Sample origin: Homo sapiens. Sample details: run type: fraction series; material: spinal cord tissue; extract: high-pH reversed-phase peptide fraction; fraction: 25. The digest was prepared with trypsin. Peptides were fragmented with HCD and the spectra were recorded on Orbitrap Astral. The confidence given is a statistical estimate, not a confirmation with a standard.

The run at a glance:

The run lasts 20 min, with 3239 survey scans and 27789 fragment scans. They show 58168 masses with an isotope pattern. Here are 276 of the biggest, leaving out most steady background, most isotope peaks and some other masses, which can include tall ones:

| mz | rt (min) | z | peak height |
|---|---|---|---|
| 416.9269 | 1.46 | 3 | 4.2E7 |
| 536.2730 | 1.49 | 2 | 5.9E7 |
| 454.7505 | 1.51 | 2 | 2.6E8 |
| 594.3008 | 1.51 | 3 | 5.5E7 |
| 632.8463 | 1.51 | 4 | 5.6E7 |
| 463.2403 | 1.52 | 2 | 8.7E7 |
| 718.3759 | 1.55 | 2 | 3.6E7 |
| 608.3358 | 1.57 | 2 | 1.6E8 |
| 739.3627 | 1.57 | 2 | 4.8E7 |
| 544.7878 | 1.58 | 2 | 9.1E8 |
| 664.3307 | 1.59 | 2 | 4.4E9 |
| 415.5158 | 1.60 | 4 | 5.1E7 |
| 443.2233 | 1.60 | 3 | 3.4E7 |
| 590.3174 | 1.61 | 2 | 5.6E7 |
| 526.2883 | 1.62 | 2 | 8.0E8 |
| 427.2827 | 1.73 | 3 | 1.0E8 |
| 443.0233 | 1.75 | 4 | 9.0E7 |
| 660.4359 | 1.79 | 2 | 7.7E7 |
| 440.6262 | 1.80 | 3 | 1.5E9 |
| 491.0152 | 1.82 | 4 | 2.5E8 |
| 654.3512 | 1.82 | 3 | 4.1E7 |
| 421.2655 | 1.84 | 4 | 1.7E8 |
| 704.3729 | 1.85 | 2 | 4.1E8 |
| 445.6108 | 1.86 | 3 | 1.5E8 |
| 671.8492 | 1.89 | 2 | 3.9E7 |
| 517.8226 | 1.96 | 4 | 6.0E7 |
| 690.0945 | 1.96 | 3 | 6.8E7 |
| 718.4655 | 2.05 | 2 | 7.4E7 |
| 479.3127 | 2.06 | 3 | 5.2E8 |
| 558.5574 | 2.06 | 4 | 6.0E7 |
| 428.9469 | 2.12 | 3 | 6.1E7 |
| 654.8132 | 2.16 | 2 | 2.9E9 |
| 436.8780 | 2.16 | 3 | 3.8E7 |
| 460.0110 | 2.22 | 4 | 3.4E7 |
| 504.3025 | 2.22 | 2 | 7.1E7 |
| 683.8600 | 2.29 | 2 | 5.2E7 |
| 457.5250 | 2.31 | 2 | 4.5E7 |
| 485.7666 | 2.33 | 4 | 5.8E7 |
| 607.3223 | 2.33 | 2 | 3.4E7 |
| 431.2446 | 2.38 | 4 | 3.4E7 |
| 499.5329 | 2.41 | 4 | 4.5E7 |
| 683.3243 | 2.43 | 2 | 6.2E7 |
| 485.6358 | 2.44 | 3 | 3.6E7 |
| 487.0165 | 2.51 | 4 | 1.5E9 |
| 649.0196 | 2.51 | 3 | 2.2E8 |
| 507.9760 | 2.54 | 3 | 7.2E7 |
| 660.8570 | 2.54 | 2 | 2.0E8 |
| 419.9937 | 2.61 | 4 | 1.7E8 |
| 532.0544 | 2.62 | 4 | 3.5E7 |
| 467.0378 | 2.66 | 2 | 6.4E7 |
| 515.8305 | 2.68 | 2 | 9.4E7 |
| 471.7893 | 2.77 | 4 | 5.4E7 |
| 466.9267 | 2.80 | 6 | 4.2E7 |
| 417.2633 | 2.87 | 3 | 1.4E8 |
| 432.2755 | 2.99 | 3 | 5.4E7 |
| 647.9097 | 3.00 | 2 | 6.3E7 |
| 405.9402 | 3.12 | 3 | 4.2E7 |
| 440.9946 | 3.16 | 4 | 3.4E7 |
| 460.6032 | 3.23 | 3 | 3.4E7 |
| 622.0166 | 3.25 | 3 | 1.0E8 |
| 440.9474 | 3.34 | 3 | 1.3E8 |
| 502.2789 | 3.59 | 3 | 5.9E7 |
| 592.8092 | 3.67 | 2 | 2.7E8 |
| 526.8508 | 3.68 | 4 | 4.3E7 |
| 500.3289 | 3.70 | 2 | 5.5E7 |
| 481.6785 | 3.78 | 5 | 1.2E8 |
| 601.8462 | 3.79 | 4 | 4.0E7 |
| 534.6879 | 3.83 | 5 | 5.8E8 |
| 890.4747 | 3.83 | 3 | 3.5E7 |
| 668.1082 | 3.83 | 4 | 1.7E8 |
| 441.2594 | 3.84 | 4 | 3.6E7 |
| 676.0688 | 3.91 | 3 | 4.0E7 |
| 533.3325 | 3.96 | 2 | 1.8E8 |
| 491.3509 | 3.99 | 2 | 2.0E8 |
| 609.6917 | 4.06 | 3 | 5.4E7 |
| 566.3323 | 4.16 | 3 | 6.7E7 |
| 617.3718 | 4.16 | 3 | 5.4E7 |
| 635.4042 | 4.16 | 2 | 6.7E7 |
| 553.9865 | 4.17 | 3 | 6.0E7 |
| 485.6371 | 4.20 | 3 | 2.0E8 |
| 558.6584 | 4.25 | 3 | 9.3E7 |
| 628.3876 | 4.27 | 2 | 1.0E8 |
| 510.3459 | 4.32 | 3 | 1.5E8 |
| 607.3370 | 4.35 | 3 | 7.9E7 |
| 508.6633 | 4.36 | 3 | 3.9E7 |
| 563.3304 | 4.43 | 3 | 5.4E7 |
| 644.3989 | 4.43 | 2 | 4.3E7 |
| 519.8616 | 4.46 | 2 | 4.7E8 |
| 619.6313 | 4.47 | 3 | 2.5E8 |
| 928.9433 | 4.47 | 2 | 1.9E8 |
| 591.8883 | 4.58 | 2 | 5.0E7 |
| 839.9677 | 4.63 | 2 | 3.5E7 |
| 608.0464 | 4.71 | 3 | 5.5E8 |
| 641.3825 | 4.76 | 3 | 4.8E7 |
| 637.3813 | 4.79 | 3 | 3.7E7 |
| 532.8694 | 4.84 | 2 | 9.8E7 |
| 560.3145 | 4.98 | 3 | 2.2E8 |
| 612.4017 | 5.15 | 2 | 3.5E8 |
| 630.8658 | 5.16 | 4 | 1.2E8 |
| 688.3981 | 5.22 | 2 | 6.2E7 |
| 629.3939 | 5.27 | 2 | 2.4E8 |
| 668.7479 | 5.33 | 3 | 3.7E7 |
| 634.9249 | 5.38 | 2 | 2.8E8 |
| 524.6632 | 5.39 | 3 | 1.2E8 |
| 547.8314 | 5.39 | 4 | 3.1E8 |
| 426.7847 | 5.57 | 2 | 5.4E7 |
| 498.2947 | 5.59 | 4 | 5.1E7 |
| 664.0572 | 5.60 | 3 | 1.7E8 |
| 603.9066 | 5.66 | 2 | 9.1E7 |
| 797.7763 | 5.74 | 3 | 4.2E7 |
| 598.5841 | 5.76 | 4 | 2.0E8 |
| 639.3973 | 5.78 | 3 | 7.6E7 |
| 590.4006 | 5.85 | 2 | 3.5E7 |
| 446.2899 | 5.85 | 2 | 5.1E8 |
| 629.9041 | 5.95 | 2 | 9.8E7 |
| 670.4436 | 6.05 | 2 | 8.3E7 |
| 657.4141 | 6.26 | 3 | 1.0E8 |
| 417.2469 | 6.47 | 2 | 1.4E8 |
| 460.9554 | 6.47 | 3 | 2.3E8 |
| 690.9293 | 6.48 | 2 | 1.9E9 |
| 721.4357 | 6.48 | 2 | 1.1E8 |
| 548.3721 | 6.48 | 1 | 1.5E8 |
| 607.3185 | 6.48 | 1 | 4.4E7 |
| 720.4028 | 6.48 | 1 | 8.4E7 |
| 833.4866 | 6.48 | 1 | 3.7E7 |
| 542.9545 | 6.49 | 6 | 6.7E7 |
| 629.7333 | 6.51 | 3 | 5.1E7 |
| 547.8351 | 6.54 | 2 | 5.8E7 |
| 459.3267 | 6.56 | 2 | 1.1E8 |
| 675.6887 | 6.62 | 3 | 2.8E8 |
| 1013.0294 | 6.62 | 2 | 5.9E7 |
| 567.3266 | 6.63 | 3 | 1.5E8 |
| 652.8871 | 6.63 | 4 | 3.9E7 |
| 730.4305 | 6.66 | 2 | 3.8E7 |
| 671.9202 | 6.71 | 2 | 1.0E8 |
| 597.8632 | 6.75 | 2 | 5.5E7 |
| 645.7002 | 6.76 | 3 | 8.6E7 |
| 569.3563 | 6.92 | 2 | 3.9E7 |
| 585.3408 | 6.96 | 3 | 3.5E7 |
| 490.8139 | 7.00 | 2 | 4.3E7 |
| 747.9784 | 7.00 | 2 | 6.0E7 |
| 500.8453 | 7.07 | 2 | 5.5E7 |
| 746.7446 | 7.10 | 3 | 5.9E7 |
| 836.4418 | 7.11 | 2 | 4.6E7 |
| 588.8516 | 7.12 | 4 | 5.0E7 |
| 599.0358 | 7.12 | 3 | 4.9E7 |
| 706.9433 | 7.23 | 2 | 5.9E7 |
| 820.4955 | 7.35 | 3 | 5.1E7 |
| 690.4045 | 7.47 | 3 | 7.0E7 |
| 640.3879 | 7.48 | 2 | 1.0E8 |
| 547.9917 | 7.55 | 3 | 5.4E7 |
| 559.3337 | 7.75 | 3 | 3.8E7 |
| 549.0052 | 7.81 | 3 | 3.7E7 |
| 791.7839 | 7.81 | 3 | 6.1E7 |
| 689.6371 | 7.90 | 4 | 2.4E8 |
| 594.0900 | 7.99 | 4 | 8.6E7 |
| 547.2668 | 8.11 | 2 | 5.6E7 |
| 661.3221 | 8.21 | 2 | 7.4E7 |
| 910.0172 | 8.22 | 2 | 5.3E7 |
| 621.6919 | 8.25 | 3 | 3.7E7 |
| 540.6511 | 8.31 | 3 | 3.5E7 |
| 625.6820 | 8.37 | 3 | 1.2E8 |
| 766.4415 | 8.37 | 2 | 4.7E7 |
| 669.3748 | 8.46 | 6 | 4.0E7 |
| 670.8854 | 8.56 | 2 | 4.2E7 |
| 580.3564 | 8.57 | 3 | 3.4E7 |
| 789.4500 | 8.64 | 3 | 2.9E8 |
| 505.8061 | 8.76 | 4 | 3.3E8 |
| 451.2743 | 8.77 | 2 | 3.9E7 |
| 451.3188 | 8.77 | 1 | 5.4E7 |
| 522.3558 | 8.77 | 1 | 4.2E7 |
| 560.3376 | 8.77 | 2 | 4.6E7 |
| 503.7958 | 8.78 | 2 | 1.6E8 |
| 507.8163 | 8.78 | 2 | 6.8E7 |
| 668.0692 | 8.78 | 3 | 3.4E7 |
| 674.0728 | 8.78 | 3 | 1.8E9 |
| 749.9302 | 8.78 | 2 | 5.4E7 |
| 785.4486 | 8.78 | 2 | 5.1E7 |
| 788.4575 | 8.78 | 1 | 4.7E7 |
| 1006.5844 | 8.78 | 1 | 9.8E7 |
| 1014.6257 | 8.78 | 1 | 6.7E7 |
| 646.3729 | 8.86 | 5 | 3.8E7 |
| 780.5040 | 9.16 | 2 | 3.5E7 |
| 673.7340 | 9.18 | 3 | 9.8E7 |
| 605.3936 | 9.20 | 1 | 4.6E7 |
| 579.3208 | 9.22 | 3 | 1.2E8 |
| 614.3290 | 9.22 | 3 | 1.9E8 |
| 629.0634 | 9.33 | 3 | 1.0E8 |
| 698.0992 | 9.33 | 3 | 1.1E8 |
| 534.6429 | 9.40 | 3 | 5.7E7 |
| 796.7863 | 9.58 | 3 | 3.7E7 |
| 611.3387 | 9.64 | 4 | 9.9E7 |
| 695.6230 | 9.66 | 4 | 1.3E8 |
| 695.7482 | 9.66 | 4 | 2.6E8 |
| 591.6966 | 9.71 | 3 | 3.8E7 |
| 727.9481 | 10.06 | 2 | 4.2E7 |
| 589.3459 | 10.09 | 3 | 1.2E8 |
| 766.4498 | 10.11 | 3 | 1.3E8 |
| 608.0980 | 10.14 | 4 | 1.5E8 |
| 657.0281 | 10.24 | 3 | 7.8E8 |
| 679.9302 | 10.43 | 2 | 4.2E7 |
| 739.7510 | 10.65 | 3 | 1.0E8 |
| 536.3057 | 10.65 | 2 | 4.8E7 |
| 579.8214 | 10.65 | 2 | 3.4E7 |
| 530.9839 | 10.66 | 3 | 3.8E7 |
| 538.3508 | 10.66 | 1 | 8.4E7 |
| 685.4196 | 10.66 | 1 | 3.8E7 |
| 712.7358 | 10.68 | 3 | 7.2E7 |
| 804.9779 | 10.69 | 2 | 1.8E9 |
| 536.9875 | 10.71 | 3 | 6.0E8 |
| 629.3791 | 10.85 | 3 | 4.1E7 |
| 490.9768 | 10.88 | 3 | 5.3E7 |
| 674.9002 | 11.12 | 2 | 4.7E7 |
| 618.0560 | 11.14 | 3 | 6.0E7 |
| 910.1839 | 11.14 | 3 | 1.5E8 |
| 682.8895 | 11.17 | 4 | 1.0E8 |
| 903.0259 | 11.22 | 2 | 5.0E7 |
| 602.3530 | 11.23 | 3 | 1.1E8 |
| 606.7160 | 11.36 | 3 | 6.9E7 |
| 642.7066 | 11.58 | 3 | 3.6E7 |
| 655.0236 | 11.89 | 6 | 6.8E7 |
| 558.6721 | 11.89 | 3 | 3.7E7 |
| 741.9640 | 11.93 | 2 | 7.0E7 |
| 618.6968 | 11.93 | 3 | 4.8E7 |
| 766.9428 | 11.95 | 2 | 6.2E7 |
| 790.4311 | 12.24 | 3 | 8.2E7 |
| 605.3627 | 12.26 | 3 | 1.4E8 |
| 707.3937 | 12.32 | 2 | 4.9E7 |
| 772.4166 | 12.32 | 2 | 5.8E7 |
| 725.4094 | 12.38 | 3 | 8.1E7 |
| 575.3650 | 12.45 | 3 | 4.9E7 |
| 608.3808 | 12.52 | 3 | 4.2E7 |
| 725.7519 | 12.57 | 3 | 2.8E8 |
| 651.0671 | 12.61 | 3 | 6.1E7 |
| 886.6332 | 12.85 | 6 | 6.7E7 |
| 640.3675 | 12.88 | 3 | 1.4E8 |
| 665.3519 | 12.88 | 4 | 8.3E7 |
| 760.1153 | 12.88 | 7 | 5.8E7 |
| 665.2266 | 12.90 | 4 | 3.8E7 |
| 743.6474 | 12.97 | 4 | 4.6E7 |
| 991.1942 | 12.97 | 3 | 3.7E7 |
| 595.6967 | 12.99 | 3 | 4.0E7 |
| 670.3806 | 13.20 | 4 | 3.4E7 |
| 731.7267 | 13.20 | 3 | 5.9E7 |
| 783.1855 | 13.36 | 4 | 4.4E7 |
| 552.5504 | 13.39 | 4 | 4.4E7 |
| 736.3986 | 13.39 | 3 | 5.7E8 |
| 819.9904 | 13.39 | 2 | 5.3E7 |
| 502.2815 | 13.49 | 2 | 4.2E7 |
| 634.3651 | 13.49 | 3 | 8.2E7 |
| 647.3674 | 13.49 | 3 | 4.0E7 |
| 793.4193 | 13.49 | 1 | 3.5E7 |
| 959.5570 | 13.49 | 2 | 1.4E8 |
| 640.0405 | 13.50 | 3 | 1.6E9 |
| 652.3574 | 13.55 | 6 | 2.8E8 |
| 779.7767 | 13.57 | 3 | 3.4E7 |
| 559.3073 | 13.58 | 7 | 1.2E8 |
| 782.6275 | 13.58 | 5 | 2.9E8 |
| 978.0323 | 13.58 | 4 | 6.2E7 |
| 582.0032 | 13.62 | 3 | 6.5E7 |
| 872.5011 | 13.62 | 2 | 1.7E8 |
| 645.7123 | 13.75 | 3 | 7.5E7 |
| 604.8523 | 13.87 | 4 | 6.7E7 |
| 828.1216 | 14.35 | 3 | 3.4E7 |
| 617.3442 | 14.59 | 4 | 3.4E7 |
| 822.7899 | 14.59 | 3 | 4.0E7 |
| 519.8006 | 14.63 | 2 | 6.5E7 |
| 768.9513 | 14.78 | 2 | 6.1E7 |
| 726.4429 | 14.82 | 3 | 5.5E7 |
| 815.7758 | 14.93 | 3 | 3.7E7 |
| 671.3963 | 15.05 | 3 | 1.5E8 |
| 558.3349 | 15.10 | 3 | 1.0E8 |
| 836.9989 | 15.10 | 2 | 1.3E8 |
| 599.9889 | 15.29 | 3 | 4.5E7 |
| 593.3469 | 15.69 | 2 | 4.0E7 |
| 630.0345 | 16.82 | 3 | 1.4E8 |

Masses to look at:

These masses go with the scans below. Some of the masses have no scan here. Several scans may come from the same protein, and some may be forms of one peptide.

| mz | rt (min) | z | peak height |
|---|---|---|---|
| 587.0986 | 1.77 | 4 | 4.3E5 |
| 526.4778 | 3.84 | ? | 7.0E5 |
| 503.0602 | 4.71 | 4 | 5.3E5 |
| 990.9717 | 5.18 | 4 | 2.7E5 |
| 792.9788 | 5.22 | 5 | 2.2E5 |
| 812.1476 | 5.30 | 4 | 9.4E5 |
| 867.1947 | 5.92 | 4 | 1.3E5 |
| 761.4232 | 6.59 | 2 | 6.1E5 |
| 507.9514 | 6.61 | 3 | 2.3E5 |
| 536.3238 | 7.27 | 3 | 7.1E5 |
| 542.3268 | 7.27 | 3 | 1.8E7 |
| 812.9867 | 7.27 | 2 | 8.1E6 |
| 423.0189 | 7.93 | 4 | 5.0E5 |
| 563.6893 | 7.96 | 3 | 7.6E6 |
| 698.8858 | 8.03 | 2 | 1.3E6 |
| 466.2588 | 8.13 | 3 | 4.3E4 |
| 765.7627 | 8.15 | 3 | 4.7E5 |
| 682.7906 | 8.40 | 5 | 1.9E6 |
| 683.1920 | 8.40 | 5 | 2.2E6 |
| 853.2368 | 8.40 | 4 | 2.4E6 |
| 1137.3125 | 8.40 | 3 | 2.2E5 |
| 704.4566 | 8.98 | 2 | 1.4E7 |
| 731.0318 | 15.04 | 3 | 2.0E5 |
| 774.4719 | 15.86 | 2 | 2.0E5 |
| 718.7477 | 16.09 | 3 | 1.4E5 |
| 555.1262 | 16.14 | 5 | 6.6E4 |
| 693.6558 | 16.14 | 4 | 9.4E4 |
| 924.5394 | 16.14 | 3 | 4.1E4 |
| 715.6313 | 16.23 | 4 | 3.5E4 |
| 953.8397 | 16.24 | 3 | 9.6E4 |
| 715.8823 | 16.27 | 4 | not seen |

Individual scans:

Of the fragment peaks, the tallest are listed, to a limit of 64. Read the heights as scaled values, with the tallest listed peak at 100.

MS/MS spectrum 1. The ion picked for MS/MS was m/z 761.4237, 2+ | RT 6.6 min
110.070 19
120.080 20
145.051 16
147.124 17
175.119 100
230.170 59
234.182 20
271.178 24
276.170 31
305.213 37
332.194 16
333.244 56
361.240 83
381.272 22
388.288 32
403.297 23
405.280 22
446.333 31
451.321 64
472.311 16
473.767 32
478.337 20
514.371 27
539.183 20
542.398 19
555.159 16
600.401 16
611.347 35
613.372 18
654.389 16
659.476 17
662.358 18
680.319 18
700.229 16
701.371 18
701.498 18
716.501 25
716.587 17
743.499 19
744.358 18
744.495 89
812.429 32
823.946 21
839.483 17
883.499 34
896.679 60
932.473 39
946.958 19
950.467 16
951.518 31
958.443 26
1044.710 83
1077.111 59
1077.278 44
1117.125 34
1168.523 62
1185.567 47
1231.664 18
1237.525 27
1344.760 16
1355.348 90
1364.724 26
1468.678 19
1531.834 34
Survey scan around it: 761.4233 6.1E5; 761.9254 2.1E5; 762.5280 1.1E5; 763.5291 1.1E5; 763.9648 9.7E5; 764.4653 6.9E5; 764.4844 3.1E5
Peak labels: 451.321 y1 +K(tmtpro); 611.347 y2 +C(cam); 812.429 b5; 405.280 a2; 120.080 imm F; 305.213 whole tag
What it could be: {"(tmtpro)-GAFTMVC(cam)K(tmtpro)": "35%", "other": "65%"}
Source protein: Aspartate aminotransferase, mitochondrial (GOT2, P00505), if the peptide is right

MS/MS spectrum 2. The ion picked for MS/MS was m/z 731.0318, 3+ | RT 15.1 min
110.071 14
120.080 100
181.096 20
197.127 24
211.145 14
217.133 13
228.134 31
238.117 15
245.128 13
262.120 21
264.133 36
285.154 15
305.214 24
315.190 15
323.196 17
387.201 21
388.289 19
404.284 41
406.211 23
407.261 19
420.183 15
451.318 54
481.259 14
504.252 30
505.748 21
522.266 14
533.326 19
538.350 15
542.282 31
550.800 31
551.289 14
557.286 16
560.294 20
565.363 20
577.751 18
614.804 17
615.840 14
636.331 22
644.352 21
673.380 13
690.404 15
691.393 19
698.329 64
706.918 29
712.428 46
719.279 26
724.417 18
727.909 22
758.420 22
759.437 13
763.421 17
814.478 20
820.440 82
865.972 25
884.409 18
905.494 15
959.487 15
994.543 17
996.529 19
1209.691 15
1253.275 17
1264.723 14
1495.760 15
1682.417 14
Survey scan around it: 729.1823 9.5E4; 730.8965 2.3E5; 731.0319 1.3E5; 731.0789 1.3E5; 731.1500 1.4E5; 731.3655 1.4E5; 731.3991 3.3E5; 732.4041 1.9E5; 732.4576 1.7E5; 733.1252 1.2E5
Peak labels: 451.318 y1 +K(tmtpro); 758.420 y3 +FC(cam); 698.329 b3 +(tmtpro)-DYD; 884.409 b4 +W; 120.080 imm F; 305.214 whole tag
What it could be: {"(tmtpro)-DYDWPFGTFFC(cam)K(tmtpro)": "90%"}
Source protein: Apelin receptor (APLNR, P35414)

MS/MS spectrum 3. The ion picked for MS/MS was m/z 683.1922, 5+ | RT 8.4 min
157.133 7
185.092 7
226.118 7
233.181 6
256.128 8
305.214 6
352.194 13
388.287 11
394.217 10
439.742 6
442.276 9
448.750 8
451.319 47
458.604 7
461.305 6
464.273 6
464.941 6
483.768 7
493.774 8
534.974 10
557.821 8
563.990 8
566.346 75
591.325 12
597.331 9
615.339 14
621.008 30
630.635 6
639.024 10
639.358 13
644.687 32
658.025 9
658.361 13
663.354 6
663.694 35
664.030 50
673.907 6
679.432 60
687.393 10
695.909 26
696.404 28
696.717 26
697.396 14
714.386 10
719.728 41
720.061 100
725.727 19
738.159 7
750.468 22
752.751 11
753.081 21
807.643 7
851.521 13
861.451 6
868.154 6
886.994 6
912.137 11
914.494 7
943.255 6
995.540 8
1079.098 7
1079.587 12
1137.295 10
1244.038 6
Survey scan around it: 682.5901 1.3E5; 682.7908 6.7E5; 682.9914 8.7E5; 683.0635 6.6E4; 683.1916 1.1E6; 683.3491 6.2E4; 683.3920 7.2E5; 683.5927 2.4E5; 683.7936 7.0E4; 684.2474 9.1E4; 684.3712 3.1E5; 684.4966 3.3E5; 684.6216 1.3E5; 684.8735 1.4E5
Peak labels: 451.319 y1 +K(tmtpro); 566.346 y2 +D; 679.432 y3 +L; 750.468 y4 +A; 851.521 y5 +T; 442.276 b1 +(tmtpro)-H; 352.194 b3²⁺ +FN; 861.451 b5 +TG; 695.909 b7²⁺ +PK(tmtpro); 464.273 b7³⁺; 597.331 b11³⁺; 621.008 b12³⁺ +A; 644.687 b13³⁺ +A; 663.694 b14³⁺ +G; 696.717 b15³⁺ +V; 725.727 b16³⁺ +S; 687.393 b7-NH3²⁺; 886.994 b11-NH3²⁺; 1079.098 b16-H2O²⁺; 1079.587 b16-NH3²⁺; 256.128 int TGP; 305.214 whole tag; 664.030 b14³⁺+i
What it could be: {"(tmtpro)-HFNTGPK(tmtpro)PNSTAAGVSVIATTALDK(tmtpro) selected as M+2": "98%"}
Source protein: Serine/threonine-protein kinase DCLK1 (DCLK1, O15075)

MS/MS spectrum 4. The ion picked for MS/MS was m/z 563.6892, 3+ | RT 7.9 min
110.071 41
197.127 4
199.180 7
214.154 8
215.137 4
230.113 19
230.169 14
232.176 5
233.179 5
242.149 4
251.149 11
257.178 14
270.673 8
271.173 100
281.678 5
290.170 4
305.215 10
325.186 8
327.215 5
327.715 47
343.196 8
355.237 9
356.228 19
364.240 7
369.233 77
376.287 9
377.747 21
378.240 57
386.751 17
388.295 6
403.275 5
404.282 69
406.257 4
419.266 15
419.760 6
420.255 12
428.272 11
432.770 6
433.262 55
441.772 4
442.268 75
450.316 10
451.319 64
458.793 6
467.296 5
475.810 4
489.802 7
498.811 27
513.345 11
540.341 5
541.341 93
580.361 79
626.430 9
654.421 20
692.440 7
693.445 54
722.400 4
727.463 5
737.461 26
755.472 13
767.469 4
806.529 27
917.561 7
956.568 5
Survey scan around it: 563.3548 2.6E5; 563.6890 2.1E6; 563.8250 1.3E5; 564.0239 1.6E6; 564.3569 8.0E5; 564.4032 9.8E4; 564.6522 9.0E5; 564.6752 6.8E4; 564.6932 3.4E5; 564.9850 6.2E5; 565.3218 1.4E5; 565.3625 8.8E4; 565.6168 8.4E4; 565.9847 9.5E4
Peak labels: 451.319 y1 +K(tmtpro); 580.361 y2 +E; 693.445 y3 +L; 806.529 y4 +L; 404.282 b1 +(tmtpro)-V; 541.341 b2 +H; 271.173 b2²⁺; 654.421 b3 +L; 327.715 b3²⁺; 755.472 b4 +T; 378.240 b4²⁺; 442.268 b5²⁺ +Q; 498.811 b6²⁺ +L; 281.678 y2-H2O²⁺; 917.561 y5-NH3; 458.793 y5-H2O²⁺; 737.461 b4-H2O; 369.233 b4-H2O²⁺; 433.262 b5-H2O²⁺; 489.802 b6-H2O²⁺; 376.287 a1; 513.345 a2; 626.430 a3; 197.127 int LT-H2O; 214.154 int QL-CO; 215.137 int LT; 230.113 int TQ; 242.149 int QL; 251.149 int HL; 325.186 int LTQ-H2O; 343.196 int LTQ; 110.071 imm H; 305.215 whole tag
What it could be: {"(tmtpro)-VHLTQLLEK(tmtpro)": "99%"}
Source protein: Phytanoyl-CoA hydroxylase-interacting protein-like (PHYHIPL, Q96FC7)

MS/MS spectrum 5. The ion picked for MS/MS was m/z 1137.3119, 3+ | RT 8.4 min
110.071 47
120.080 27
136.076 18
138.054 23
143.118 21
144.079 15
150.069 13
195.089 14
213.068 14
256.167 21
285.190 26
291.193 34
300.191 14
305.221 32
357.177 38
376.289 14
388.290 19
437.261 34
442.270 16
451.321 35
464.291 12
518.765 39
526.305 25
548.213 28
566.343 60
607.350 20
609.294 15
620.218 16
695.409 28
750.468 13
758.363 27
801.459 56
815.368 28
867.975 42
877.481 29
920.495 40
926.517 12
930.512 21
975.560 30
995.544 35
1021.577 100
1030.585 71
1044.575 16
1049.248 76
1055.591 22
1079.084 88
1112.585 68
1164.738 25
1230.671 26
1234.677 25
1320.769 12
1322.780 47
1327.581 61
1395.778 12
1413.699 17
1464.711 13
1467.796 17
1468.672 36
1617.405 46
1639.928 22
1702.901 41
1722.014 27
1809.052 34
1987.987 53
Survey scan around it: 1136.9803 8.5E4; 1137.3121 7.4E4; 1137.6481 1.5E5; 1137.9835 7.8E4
Peak labels: 451.321 y1 +K(tmtpro); 566.343 y2 +D; 750.468 y4 +AL; 1322.780 y10; 1722.014 y15; 1809.052 y16 +S; 442.270 b1 +(tmtpro)-H; 801.459 b9²⁺; 1044.575 b15²⁺; 1079.084 b16-H2O²⁺; 300.191 int SVI; 110.071 imm H; 120.080 imm F
What it could be: {"(tmtpro)-HFNTGPK(tmtpro)PNSTAAGVSVIATTALDK(tmtpro)": "90%"}
Source protein: Serine/threonine-protein kinase DCLK1 (DCLK1, O15075)

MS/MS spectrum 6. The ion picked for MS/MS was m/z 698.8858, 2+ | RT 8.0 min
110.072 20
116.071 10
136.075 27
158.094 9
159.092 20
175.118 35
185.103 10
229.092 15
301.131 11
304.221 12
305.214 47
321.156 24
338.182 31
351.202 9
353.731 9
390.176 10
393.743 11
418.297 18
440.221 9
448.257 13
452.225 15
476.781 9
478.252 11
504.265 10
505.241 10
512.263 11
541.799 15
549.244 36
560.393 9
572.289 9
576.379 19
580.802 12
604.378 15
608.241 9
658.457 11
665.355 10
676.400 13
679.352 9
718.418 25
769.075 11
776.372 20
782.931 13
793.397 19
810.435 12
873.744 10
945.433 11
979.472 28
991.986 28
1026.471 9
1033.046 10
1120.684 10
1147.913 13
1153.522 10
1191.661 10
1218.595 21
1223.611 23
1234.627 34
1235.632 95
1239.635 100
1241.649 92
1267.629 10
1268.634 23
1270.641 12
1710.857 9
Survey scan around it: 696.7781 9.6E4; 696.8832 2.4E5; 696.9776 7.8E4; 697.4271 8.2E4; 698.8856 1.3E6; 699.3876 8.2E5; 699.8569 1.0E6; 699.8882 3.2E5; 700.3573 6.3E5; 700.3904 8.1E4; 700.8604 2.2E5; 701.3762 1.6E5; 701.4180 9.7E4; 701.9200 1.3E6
Peak labels: 175.118 y1 +R; 338.182 y2 +Y; 452.225 y3 +N; 679.352 y5 +LN; 793.397 y6 +N; 979.472 y7 +W; 418.297 b1 +(tmtpro)-L; 604.378 b2 +W; 718.418 b3 +N; 158.094 y1-NH3; 321.156 y2-NH3; 549.244 y4-NH3; 776.372 y6-NH3; 576.379 a2; 505.241 int LNNY; 136.075 imm Y; 159.092 imm W; 305.214 whole tag
What it could be: {"(tmtpro)-LWNLNNYR": "99%"}
Source protein: Pre-mRNA-processing-splicing factor 8 (PRPF8, Q6P2Q9)

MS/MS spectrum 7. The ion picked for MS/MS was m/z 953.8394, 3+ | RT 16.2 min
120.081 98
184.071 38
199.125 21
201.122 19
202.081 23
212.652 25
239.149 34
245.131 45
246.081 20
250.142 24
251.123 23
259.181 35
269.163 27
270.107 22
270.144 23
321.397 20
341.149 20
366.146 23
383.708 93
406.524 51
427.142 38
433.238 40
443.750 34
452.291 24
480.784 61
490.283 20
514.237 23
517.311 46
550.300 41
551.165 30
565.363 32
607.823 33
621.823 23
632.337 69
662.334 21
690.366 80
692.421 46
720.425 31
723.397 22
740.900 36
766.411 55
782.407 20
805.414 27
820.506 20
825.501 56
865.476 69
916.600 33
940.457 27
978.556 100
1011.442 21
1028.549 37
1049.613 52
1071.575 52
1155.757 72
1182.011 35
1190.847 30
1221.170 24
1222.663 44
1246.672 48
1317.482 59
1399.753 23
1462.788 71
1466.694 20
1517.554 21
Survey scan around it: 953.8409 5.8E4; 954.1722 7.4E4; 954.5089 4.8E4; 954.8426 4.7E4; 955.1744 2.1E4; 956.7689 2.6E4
Peak labels: 517.311 y5; 632.337 y6 +D; 1071.575 y11; 1462.788 y14 +FIM; 805.414 y15²⁺ +F; 452.291 b1 +(tmtpro)-F; 766.411 b4 +QDA; 865.476 b5 +V; 978.556 b6 +L; 1049.613 b7 +A; 270.144 int PAT; 120.081 imm F
What it could be: {"(tmtpro)-FQDAVLANSFFIMPATVADATAVR": "90%"}
Source protein: E3 ubiquitin-protein ligase UBR4 (UBR4, Q5T4S7)

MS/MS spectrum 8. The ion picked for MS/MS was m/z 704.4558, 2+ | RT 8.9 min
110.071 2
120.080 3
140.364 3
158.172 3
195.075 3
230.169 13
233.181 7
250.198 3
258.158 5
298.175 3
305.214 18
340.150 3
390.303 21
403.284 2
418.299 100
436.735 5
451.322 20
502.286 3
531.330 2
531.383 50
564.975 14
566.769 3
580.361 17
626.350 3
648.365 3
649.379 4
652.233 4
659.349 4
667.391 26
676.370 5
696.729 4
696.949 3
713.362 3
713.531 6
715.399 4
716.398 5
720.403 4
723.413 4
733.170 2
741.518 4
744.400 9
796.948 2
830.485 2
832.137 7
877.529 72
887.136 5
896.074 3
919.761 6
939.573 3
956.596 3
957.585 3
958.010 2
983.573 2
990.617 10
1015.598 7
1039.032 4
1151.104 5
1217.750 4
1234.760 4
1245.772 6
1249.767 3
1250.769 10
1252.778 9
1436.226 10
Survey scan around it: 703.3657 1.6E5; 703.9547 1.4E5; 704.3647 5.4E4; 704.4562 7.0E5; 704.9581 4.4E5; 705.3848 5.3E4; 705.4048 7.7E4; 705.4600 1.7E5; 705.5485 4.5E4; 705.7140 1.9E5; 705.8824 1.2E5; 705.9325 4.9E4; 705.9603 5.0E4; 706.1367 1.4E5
Peak labels: 451.322 y1 +K(tmtpro); 580.361 y2 +E; 667.391 y3 +S; 877.529 y5 +LP; 990.617 y6 +L; 418.299 b1 +(tmtpro)-I; 531.383 b2 +L; 741.518 b4 +LP; 957.585 b6 +SE; 649.379 y3-H2O; 939.573 b6-H2O; 390.303 a1; 298.175 int LPS; 305.214 whole tag
What it could be: {"(tmtpro)-ILLPSEK(tmtpro)": "40%", "(tmtpro)-LILPSEK(tmtpro)": "5%", "other": "55%"}
I/L variants: identical fragment masses.
Source protein: a variant or close relative of Sorbin and SH3 domain-containing protein 1 (SORBS1, Q9BX66), if the peptide is right

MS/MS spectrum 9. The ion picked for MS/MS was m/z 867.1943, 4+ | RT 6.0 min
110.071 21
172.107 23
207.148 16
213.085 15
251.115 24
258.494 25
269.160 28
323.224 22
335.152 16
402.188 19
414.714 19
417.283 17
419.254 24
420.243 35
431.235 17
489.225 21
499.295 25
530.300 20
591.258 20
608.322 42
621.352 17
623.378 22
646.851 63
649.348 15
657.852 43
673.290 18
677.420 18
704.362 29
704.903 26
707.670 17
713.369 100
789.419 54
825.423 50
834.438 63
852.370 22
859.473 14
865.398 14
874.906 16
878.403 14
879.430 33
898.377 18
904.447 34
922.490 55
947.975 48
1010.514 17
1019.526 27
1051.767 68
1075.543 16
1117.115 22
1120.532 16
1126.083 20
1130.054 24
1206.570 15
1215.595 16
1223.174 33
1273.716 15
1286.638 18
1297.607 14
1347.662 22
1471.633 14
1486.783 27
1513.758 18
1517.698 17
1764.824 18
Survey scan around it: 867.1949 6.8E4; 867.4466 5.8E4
Peak labels: 530.300 y4; 789.419 y7 +SAT; 904.447 y8 +D; 878.403 b5; 713.369 b7²⁺ +K(tmtpro)D; 834.438 b9²⁺ +IE; 1019.526 b13²⁺; 646.851 b6-H2O²⁺; 704.362 b7-H2O²⁺; 825.423 b9-H2O²⁺; 1010.514 b13-H2O²⁺
What it could be: {"(tmtpro)-EEEEGK(tmtpro)DIEEGAIVN(deam)PGRDSATNQIR": "55%", "other": "45%"}
Source protein: Receptor-type tyrosine-protein phosphatase zeta (PTPRZ1, P23471), if the peptide is right

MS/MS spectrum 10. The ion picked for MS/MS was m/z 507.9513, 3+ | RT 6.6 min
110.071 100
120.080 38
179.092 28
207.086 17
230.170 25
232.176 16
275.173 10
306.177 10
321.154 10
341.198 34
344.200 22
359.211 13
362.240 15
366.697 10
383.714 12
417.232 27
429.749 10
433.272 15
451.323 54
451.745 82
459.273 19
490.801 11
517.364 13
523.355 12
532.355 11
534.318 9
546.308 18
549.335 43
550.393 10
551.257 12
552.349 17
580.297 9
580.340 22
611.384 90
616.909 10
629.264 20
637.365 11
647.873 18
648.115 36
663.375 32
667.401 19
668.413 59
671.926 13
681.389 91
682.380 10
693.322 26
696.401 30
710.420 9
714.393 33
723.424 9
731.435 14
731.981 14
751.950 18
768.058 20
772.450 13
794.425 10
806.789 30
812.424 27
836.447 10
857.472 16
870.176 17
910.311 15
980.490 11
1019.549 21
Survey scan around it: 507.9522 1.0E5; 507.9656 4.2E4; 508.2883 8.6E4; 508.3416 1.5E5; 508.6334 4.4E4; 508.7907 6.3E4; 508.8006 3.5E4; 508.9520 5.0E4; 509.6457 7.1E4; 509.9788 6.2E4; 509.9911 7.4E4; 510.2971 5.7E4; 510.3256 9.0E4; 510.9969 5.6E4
Peak labels: 451.323 y1 +K(tmtpro); 306.177 y2²⁺ +C(cam); 710.420 y3 +V; 362.240 b1 +(tmtpro)-G; 433.272 b2 +A; 580.340 b3 +F; 681.389 b4 +T; 812.424 b5 +M; 663.375 b4-H2O; 794.425 b5-H2O; 552.349 a3; 120.080 imm F
What it could be: {"(tmtpro)-GAFTMVC(cam)K(tmtpro)": "99%"}
Source protein: Aspartate aminotransferase, mitochondrial (GOT2, P00505)

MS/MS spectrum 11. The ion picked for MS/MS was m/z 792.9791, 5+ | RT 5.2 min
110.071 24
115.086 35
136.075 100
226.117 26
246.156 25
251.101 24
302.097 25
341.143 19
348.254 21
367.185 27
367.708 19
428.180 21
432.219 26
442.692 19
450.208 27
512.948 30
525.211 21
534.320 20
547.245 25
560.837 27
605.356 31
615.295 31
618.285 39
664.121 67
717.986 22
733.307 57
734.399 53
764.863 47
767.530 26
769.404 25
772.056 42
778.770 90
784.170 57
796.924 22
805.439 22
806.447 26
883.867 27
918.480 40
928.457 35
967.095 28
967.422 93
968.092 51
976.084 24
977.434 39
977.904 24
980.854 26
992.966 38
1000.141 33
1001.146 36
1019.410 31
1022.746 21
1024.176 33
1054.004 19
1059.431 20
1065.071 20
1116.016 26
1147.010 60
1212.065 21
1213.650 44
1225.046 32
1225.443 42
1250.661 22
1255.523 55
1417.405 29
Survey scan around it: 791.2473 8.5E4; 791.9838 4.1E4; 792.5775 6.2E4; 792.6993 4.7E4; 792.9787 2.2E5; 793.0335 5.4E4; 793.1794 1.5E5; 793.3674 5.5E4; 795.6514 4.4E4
Peak labels: 246.156 y2 +AR; 432.219 y4 +GE; 547.245 y5 +D; 618.285 y6 +A; 733.307 y7 +D; 534.320 b3 +(tmtpro)-AGT; 605.356 b4 +A; 734.399 b5 +E; 805.439 b6 +A; 928.457 b24³⁺; 348.254 a1; 110.071 imm H; 806.447 b6+i
What it could be: {"(tmtpro)-AGTAEAVIPEN(deam)HEVLAGPDEHPQDTDARDADGEAR selected as M+2": "65%", "(tmtpro)-AGTAEAVIPENHEVLAGPDEHPQ(deam)DTDARDADGEAR selected as M+2": "20%", "other": "15%"}
Source protein: Ubiquitin carboxyl-terminal hydrolase MINDY-1 (MINDY1, Q8N5J2)

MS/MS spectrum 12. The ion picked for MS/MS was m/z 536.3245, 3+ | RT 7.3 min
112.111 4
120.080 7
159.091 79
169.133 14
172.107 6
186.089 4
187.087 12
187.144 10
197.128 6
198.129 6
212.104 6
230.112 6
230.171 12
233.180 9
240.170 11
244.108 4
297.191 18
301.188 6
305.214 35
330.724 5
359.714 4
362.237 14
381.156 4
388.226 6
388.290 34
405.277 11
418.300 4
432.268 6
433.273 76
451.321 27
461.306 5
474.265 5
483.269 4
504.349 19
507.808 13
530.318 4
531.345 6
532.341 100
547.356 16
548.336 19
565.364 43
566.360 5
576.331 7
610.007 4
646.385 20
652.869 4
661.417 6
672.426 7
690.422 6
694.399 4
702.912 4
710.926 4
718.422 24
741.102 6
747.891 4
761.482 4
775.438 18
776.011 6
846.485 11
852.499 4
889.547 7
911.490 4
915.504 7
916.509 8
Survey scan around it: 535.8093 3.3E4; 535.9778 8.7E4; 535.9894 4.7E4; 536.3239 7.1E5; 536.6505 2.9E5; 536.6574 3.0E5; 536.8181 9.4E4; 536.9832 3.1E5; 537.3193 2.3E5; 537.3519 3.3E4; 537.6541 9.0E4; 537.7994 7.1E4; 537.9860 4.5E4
Peak labels: 451.321 y1 +K(tmtpro); 565.364 y2 +N; 761.482 y4 +T(-h2o)L; 889.547 y6 +GA; 362.237 b1 +(tmtpro)-G; 433.273 b2 +A; 532.341 b3 +V; 718.422 b4 +W; 775.438 b5 +G; 846.485 b6 +A; 547.356 y2-H2O; 548.336 y2-NH3; 661.417 y3-NH3; 405.277 a2; 504.349 a3; 690.422 a4; 530.318 precursor-H2O³⁺; 169.133 int T(-h2o)L-CO; 197.128 int T(-h2o)L; 212.104 int GAT(-h2o); 244.108 int WG; 159.091 imm W; 305.214 whole tag
What it could be: {"(tmtpro)-GAVWGAT(-h2o)LNK(tmtpro)": "85%", "other": "15%"}
Source protein: Serine-threonine kinase receptor-associated protein (STRAP, Q9Y3F4)

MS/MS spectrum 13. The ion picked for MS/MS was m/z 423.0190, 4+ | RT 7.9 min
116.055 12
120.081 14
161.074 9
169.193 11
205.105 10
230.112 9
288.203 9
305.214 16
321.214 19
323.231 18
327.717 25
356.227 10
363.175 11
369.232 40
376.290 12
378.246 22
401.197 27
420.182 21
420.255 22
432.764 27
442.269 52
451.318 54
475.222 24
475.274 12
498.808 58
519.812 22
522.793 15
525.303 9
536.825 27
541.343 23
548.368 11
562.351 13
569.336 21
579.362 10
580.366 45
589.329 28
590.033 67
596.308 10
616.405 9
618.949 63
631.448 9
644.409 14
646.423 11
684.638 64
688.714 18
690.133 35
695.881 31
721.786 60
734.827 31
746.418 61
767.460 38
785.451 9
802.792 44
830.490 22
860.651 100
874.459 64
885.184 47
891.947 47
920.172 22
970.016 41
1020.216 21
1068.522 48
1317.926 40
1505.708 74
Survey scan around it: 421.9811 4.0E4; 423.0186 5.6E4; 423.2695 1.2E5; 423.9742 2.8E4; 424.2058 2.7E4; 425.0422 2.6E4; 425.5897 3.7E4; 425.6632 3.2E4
The same neutral mass as scan 4, in a different charge state and at about the same time. Recurring here: scan 4's b2, b3²⁺, b4²⁺, b5²⁺, b6²⁺, y1 and y2.
Peak labels: 451.318 y1 +K(tmtpro); 580.366 y2 +E; 541.343 b2 +(tmtpro)-VH; 327.717 b3²⁺ +L; 378.246 b4²⁺ +T; 442.269 b5²⁺ +Q; 498.808 b6²⁺ +L; 562.351 y2-H2O; 369.232 b4-H2O²⁺; 376.290 a1; 305.214 whole tag
What it could be: {"(tmtpro)-VHLTQLLEK(tmtpro)": "99%"}
Source protein: Phytanoyl-CoA hydroxylase-interacting protein-like (PHYHIPL, Q96FC7)

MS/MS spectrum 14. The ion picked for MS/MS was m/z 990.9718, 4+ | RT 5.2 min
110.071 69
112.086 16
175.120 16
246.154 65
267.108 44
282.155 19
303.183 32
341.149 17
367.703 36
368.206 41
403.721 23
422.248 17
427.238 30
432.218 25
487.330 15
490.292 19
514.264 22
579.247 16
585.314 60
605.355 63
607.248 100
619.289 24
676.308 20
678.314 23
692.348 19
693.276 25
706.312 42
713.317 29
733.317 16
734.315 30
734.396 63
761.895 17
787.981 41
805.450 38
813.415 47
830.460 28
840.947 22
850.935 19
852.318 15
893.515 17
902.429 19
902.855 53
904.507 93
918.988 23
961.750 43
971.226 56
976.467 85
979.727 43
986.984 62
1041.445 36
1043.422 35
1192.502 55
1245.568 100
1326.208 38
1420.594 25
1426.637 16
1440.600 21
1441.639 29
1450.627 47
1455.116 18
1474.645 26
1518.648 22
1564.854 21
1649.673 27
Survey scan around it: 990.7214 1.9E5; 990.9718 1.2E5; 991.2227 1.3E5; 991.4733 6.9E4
Peak labels: 175.120 y1 +R; 246.154 y2 +A; 432.218 y4 +GE; 733.317 y7 +DAD; 605.355 b4; 734.396 b5 +E; 805.450 b6 +A; 904.507 b7 +V; 918.988 b15²⁺; 341.149 int PQD; 110.071 imm H; 112.086 imm R-NH3; 734.315 y7+i
What it could be: {"(tmtpro)-AGTAEAVIPEN(deam)HEVLAGPDEHPQDTDARDADGEAR selected as M+2": "75%", "(tmtpro)-AGTAEAVIPENHEVLAGPDEHPQ(deam)DTDARDADGEAR selected as M+2": "15%"}
Source protein: Ubiquitin carboxyl-terminal hydrolase MINDY-1 (MINDY1, Q8N5J2)

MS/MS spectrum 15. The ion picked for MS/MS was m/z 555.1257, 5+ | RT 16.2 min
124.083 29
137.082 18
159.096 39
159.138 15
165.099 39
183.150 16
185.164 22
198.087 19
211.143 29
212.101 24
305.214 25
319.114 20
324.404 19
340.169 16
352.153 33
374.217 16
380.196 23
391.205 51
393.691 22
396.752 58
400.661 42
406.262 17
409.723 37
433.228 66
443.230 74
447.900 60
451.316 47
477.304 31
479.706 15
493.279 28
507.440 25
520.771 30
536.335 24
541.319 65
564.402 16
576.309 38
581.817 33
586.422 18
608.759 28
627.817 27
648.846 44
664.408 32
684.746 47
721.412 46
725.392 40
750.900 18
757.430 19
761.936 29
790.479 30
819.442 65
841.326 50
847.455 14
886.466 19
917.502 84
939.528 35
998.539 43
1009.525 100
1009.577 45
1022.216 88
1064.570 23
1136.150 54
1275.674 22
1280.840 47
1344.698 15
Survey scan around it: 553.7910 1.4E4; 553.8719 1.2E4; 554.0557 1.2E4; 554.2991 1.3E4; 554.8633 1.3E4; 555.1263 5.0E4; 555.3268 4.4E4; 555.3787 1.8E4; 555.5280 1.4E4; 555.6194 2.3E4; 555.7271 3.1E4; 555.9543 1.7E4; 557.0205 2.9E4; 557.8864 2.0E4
Peak labels: 451.316 y1 +K(tmtpro); 564.402 y2 +I; 493.279 b2 +(tmtpro)-GM; 648.846 b9²⁺; 761.936 b11²⁺ +LL; 819.442 b12²⁺ +D; 998.539 b15²⁺ +FPN; 305.214 whole tag
What it could be: {"(tmtpro)-GMLDPLEVHLLDFPNIVIK(tmtpro)": "90%"}
Source protein: Pre-mRNA-processing-splicing factor 8 (PRPF8, Q6P2Q9)

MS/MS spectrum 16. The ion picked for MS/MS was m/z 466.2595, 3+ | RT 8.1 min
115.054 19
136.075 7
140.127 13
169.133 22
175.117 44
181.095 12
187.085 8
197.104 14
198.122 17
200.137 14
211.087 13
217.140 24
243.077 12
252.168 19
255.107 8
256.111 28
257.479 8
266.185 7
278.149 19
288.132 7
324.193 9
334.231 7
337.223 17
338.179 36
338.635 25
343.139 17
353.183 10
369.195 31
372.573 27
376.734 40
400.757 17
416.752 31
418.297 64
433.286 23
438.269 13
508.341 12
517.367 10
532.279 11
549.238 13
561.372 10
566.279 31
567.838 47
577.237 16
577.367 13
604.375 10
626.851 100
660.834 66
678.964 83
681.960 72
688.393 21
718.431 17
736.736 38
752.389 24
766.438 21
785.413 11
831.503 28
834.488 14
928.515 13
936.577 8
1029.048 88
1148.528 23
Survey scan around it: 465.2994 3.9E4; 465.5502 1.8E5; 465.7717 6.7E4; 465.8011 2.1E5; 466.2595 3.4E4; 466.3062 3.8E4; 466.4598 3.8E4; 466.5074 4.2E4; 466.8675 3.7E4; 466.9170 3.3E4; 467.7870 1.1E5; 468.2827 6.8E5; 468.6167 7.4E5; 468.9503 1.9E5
The same neutral mass as scan 6, in a different charge state and at about the same time. Recurring here: scan 6's b1, b2, b3, y1 and y2.
Peak labels: 175.117 y1 +R; 338.179 y2 +Y; 566.279 y4 +NN; 418.297 b1 +(tmtpro)-L; 604.375 b2 +W; 718.431 b3 +N; 831.503 b4 +L; 549.238 y4-NH3; 928.515 b5-NH3; 136.075 imm Y
What it could be: {"(tmtpro)-LWNLNNYR": "98%"}
Source protein: Pre-mRNA-processing-splicing factor 8 (PRPF8, Q6P2Q9)

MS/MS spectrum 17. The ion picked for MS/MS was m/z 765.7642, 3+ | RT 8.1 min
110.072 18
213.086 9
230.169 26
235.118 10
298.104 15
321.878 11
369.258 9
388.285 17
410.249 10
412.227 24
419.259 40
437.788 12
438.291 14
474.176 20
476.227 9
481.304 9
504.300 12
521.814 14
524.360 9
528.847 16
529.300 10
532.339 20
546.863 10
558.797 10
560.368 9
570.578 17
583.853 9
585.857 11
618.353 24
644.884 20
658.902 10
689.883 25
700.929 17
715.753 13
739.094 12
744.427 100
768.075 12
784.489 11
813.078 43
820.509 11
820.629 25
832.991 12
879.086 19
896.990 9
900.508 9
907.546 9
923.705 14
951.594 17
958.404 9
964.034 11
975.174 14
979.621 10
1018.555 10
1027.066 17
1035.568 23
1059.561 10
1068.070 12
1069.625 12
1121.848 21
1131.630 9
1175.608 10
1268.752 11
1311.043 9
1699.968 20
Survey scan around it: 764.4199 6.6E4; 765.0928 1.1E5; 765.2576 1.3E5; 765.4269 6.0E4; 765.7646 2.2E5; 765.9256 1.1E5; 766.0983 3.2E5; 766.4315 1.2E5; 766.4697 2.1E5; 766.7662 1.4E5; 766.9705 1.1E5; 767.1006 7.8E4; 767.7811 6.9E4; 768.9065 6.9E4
Peak labels: 476.227 y4; 504.300 y6²⁺ +VK(tmtpro); 618.353 y8²⁺ +DI; 419.259 b1 +(tmtpro)-N; 532.339 b2 +I; 1175.608 b8; 412.227 y4-CH4SO; 744.427 precursor-CH4SO³⁺
What it could be: {"(tmtpro)-NIPMSVNDIVK(tmtpro)PGM(ox)R": "90%"}
Source protein: DnaJ homolog subfamily B member 4 (DNAJB4, Q9UDY4)

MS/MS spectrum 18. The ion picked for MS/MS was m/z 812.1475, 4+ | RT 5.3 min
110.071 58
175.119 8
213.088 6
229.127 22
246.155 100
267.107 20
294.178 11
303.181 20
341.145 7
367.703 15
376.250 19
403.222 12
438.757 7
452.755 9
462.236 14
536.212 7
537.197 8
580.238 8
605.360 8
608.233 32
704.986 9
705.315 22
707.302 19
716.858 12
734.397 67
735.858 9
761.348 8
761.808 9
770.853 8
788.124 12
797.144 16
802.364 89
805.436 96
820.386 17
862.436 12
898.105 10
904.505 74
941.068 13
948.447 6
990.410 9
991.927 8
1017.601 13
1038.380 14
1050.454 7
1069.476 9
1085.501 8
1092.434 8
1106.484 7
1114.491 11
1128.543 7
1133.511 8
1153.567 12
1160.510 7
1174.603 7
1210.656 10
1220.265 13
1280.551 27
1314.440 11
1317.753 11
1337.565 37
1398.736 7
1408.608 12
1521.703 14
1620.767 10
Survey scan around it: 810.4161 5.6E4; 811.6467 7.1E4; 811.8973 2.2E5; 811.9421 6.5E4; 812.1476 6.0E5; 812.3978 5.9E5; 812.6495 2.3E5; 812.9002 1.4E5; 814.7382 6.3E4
Peak labels: 175.119 y1 +R; 246.155 y2 +A; 462.236 y4 +TD; 705.315 y6 +QD; 802.364 y7 +P; 1280.551 y11; 1337.565 y12 +G; 1408.608 y13 +A; 1521.703 y14 +L; 761.348 y14²⁺; 1620.767 y15 +V; 1114.491 y20²⁺; 376.250 b1 +(tmtpro)-A; 605.360 b4 +GTA; 734.397 b5 +E; 805.436 b6 +A; 904.505 b7 +V; 1017.601 b8 +I; 862.436 b14²⁺; 1153.567 b20²⁺; 229.127 y2-NH3; 1050.454 y9-H2O; 213.088 int PD; 267.107 int HE; 341.145 int PQD; 608.233 int PEN(deam)HE; 707.302 int PEN(deam)HEV; 110.071 imm H
What it could be: {"(tmtpro)-AGTAEAVIPEN(deam)HEVLAGPDEHPQDTDAR selected as M+1": "90%"}
Source protein: Ubiquitin carboxyl-terminal hydrolase MINDY-1 (MINDY1, Q8N5J2)

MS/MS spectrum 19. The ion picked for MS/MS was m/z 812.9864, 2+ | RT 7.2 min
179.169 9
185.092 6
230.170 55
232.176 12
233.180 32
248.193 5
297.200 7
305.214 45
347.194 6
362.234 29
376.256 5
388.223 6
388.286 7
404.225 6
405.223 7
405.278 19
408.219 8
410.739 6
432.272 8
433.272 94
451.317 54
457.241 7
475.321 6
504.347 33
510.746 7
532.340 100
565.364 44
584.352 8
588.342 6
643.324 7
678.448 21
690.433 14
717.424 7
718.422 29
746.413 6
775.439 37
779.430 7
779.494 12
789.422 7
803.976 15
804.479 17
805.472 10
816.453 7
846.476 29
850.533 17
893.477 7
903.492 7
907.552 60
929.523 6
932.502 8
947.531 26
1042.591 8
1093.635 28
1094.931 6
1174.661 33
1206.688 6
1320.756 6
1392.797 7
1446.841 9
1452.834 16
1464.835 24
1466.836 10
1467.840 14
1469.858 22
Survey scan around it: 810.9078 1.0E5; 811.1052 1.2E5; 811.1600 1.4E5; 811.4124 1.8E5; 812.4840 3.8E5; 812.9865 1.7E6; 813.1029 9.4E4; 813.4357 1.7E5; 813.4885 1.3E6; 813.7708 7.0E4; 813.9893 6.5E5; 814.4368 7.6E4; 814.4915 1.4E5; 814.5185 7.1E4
Relative to scan 12, the neutral mass is about 18.01 Da heavier. The peaks in common include that scan's b1, b2, b3, b4, b5, b6, y1 and y2. Moved by the same mass: that scan's y4 to 779.494, y6 to 907.552.
Peak labels: 451.317 y1 +K(tmtpro); 565.364 y2 +N; 678.448 y3 +L; 779.494 y4 +T; 850.533 y5 +A; 907.552 y6 +G; 1093.635 y7 +W; 362.234 b1 +(tmtpro)-G; 433.272 b2 +A; 532.340 b3 +V; 718.422 b4 +W; 775.439 b5 +G; 846.476 b6 +A; 947.531 b7 +T; 1174.661 b9 +LN; 588.342 y8-NH3²⁺; 929.523 b7-H2O; 1042.591 b8-H2O; 405.278 a2; 504.347 a3; 803.976 precursor-H2O²⁺; 804.479 precursor-NH3²⁺; 305.214 whole tag
What it could be: {"(tmtpro)-GAVWGATLNK(tmtpro)": "99%"}
Source protein: Serine-threonine kinase receptor-associated protein (STRAP, Q9Y3F4)

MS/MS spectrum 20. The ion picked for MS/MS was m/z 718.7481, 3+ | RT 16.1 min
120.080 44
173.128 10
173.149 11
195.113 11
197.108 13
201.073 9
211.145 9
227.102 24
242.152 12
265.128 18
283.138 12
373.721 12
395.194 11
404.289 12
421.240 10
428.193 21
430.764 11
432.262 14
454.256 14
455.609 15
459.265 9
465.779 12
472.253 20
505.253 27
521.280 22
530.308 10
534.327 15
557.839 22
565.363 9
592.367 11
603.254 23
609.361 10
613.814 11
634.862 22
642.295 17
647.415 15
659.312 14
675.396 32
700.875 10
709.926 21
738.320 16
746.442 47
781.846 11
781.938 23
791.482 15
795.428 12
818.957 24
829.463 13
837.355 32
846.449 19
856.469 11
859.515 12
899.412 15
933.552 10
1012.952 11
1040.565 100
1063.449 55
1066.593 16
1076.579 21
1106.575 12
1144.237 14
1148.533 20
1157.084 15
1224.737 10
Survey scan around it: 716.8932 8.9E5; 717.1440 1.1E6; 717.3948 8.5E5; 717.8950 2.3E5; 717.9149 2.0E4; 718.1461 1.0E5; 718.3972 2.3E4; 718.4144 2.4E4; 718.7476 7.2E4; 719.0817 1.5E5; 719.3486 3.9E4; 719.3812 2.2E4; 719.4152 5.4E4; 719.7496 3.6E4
Peak labels: 505.253 y4; 846.449 y7 +LLD; 472.253 y8²⁺ +P; 1040.565 y9 +P; 675.396 b4; 746.442 b5 +A; 859.515 b6 +L; 603.254 y5-NH3; 609.361 int PLLDAV
What it could be: {"(tmtpro)-LDAAALAALPPLLDAVC(cam)R": "90%"}
Source protein: Cardiotrophin-1 (CTF1, Q16619)

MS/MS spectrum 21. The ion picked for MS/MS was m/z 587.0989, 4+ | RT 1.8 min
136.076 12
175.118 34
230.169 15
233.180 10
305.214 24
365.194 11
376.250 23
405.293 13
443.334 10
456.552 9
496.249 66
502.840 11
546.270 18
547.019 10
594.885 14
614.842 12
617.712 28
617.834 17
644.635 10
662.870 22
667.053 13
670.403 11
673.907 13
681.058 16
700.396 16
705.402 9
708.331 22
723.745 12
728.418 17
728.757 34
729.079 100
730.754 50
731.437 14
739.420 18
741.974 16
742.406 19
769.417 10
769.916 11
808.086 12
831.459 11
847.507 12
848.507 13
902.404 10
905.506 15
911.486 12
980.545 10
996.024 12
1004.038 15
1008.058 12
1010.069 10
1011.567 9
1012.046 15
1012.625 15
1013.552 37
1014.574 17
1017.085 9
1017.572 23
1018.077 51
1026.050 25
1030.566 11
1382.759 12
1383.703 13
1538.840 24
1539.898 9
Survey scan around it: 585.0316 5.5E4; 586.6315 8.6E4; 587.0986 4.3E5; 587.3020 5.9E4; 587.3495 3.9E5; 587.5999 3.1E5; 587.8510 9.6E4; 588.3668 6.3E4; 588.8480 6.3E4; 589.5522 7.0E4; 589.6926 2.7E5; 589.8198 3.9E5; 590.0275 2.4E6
Peak labels: 175.118 y1 +R; 496.249 y4 +SAY; 708.331 y6 +PD; 769.417 y11²⁺; 376.250 b1 +(tmtpro)-A; 502.840 b4²⁺ +K(tmtpro)PV; 136.076 imm Y; 305.214 whole tag; 769.916 y11²⁺+i
What it could be: {"(tmtpro)-AK(tmtpro)PVNSK(tmtpro)PDSAYR": "99%"}
Source protein: Fatty acid CoA ligase Acsl3 (ACSL3, O95573)

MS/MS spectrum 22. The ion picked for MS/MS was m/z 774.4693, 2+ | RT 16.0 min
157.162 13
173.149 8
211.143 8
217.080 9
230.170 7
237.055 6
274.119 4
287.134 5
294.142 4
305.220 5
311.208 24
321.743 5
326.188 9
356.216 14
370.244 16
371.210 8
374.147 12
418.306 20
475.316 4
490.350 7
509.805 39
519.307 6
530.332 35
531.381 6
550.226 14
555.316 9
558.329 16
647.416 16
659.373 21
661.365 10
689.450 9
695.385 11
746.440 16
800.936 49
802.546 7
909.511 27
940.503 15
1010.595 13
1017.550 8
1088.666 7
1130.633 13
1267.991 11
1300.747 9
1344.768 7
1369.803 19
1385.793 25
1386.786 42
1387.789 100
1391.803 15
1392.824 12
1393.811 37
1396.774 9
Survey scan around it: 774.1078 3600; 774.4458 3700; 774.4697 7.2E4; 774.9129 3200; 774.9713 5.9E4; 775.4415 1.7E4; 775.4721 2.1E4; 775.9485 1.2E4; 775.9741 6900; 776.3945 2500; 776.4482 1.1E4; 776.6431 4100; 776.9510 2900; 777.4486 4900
Peak labels: 530.332 y4; 659.373 y5 +E; 1017.550 y9; 1130.633 y10 +I; 418.306 b1 +(tmtpro)-I; 531.381 b2 +I; 689.450 b4 +SA; 802.546 b5 +I; 287.134 y2-NH3
What it could be: {"(tmtpro)-IISAISELLER": "90%"}
Source protein: Midasin (MDN1, Q9NU22)

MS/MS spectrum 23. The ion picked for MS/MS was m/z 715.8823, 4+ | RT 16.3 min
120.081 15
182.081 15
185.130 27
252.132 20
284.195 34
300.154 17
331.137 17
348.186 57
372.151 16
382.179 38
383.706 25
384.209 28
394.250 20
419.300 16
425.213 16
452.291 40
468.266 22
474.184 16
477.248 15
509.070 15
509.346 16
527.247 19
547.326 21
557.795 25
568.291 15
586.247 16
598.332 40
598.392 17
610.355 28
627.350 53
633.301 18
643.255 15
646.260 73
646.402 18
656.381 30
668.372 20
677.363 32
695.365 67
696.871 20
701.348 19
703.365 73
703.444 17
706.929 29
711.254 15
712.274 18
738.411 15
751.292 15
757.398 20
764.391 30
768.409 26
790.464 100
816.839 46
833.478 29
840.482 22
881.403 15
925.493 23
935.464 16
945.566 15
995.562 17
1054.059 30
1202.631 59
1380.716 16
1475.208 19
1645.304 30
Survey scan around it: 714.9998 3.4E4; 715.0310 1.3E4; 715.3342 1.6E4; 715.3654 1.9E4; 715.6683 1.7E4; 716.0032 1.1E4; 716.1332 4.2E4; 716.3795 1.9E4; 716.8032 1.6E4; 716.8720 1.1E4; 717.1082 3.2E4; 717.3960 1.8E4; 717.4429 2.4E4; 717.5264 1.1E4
Peak labels: no ion series assigned
What it could be: no peptide assigned

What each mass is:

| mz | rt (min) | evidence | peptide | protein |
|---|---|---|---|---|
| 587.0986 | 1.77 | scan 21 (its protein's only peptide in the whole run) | (tmtpro)-AK(tmtpro)PVNSK(tmtpro)PDSAYR | ACSL3 (rests on one peptide) |
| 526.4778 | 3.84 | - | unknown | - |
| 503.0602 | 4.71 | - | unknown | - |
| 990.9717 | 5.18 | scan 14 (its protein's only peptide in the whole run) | (tmtpro)-AGTAEAVIPEN(deam)HEVLAGPDEHPQDTDARDADGEAR selected as M+2 (uncertain) | MINDY1 (rests on one peptide) |
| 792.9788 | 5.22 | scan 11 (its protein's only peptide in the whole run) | (tmtpro)-AGTAEAVIPEN(deam)HEVLAGPDEHPQDTDARDADGEAR selected as M+2 (uncertain) | MINDY1 (rests on one peptide) |
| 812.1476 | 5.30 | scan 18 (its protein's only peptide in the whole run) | (tmtpro)-AGTAEAVIPEN(deam)HEVLAGPDEHPQDTDAR selected as M+1 | MINDY1 (rests on one peptide) |
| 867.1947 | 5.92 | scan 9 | (tmtpro)-EEEEGK(tmtpro)DIEEGAIVN(deam)PGRDSATNQIR (uncertain) | PTPRZ1, if the peptide is right |
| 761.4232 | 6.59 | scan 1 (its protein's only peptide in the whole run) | (tmtpro)-GAFTMVC(cam)K(tmtpro) (only a guess) | GOT2, if the peptide is right (rests on one peptide) |
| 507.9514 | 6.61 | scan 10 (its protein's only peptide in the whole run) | (tmtpro)-GAFTMVC(cam)K(tmtpro) | GOT2 (rests on one peptide) |
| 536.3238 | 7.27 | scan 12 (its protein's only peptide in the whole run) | (tmtpro)-GAVWGAT(-h2o)LNK(tmtpro) | STRAP (rests on one peptide) |
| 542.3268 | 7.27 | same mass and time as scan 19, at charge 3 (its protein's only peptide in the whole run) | (tmtpro)-GAVWGATLNK(tmtpro) | STRAP (rests on one peptide) |
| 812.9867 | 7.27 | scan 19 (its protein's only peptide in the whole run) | (tmtpro)-GAVWGATLNK(tmtpro) | STRAP (rests on one peptide) |
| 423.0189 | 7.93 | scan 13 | (tmtpro)-VHLTQLLEK(tmtpro) | PHYHIPL |
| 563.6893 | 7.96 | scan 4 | (tmtpro)-VHLTQLLEK(tmtpro) | PHYHIPL |
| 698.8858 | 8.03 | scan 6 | (tmtpro)-LWNLNNYR | PRPF8 |
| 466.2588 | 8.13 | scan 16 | (tmtpro)-LWNLNNYR | PRPF8 |
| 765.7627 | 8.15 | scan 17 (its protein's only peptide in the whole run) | (tmtpro)-NIPMSVNDIVK(tmtpro)PGM(ox)R | DNAJB4 (rests on one peptide) |
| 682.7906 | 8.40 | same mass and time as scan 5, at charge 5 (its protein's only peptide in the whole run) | (tmtpro)-HFNTGPK(tmtpro)PNSTAAGVSVIATTALDK(tmtpro) | DCLK1 (rests on one peptide) |
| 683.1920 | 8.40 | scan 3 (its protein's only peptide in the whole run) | (tmtpro)-HFNTGPK(tmtpro)PNSTAAGVSVIATTALDK(tmtpro) selected as M+2 | DCLK1 (rests on one peptide) |
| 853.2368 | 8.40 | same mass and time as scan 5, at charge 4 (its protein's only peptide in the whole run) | (tmtpro)-HFNTGPK(tmtpro)PNSTAAGVSVIATTALDK(tmtpro) | DCLK1 (rests on one peptide) |
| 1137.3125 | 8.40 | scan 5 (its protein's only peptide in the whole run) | (tmtpro)-HFNTGPK(tmtpro)PNSTAAGVSVIATTALDK(tmtpro) | DCLK1 (rests on one peptide) |
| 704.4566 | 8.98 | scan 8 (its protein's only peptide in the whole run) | (tmtpro)-ILLPSEK(tmtpro) (only a guess) | a variant or close relative of SORBS1, if the peptide is right (rests on one peptide) |
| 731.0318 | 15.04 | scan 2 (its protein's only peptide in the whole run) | (tmtpro)-DYDWPFGTFFC(cam)K(tmtpro) | APLNR (rests on one peptide) |
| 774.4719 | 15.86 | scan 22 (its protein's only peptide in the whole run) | (tmtpro)-IISAISELLER | MDN1 (rests on one peptide) |
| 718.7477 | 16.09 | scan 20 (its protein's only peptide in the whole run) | (tmtpro)-LDAAALAALPPLLDAVC(cam)R | CTF1 (rests on one peptide) |
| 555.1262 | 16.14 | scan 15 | (tmtpro)-GMLDPLEVHLLDFPNIVIK(tmtpro) | PRPF8 |
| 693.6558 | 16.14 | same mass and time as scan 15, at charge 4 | (tmtpro)-GMLDPLEVHLLDFPNIVIK(tmtpro) | PRPF8 |
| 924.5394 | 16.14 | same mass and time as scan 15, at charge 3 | (tmtpro)-GMLDPLEVHLLDFPNIVIK(tmtpro) | PRPF8 |
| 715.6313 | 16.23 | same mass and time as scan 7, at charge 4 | (tmtpro)-FQDAVLANSFFIMPATVADATAVR | UBR4 |
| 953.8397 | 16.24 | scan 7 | (tmtpro)-FQDAVLANSFFIMPATVADATAVR | UBR4 |
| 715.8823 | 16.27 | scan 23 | unknown | - |

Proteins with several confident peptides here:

- Scans 6, 15 and 16: 2 peptides of Pre-mRNA-processing-splicing factor 8 (PRPF8, Q6P2Q9). These scans cover residues 1464-1471 and 1867-1885 of its 2335 residues.
- Scans 11, 14 and 18: 2 peptides of Ubiquitin carboxyl-terminal hydrolase MINDY-1 (MINDY1, Q8N5J2). These scans cover residues 14-48 of its 469 residues.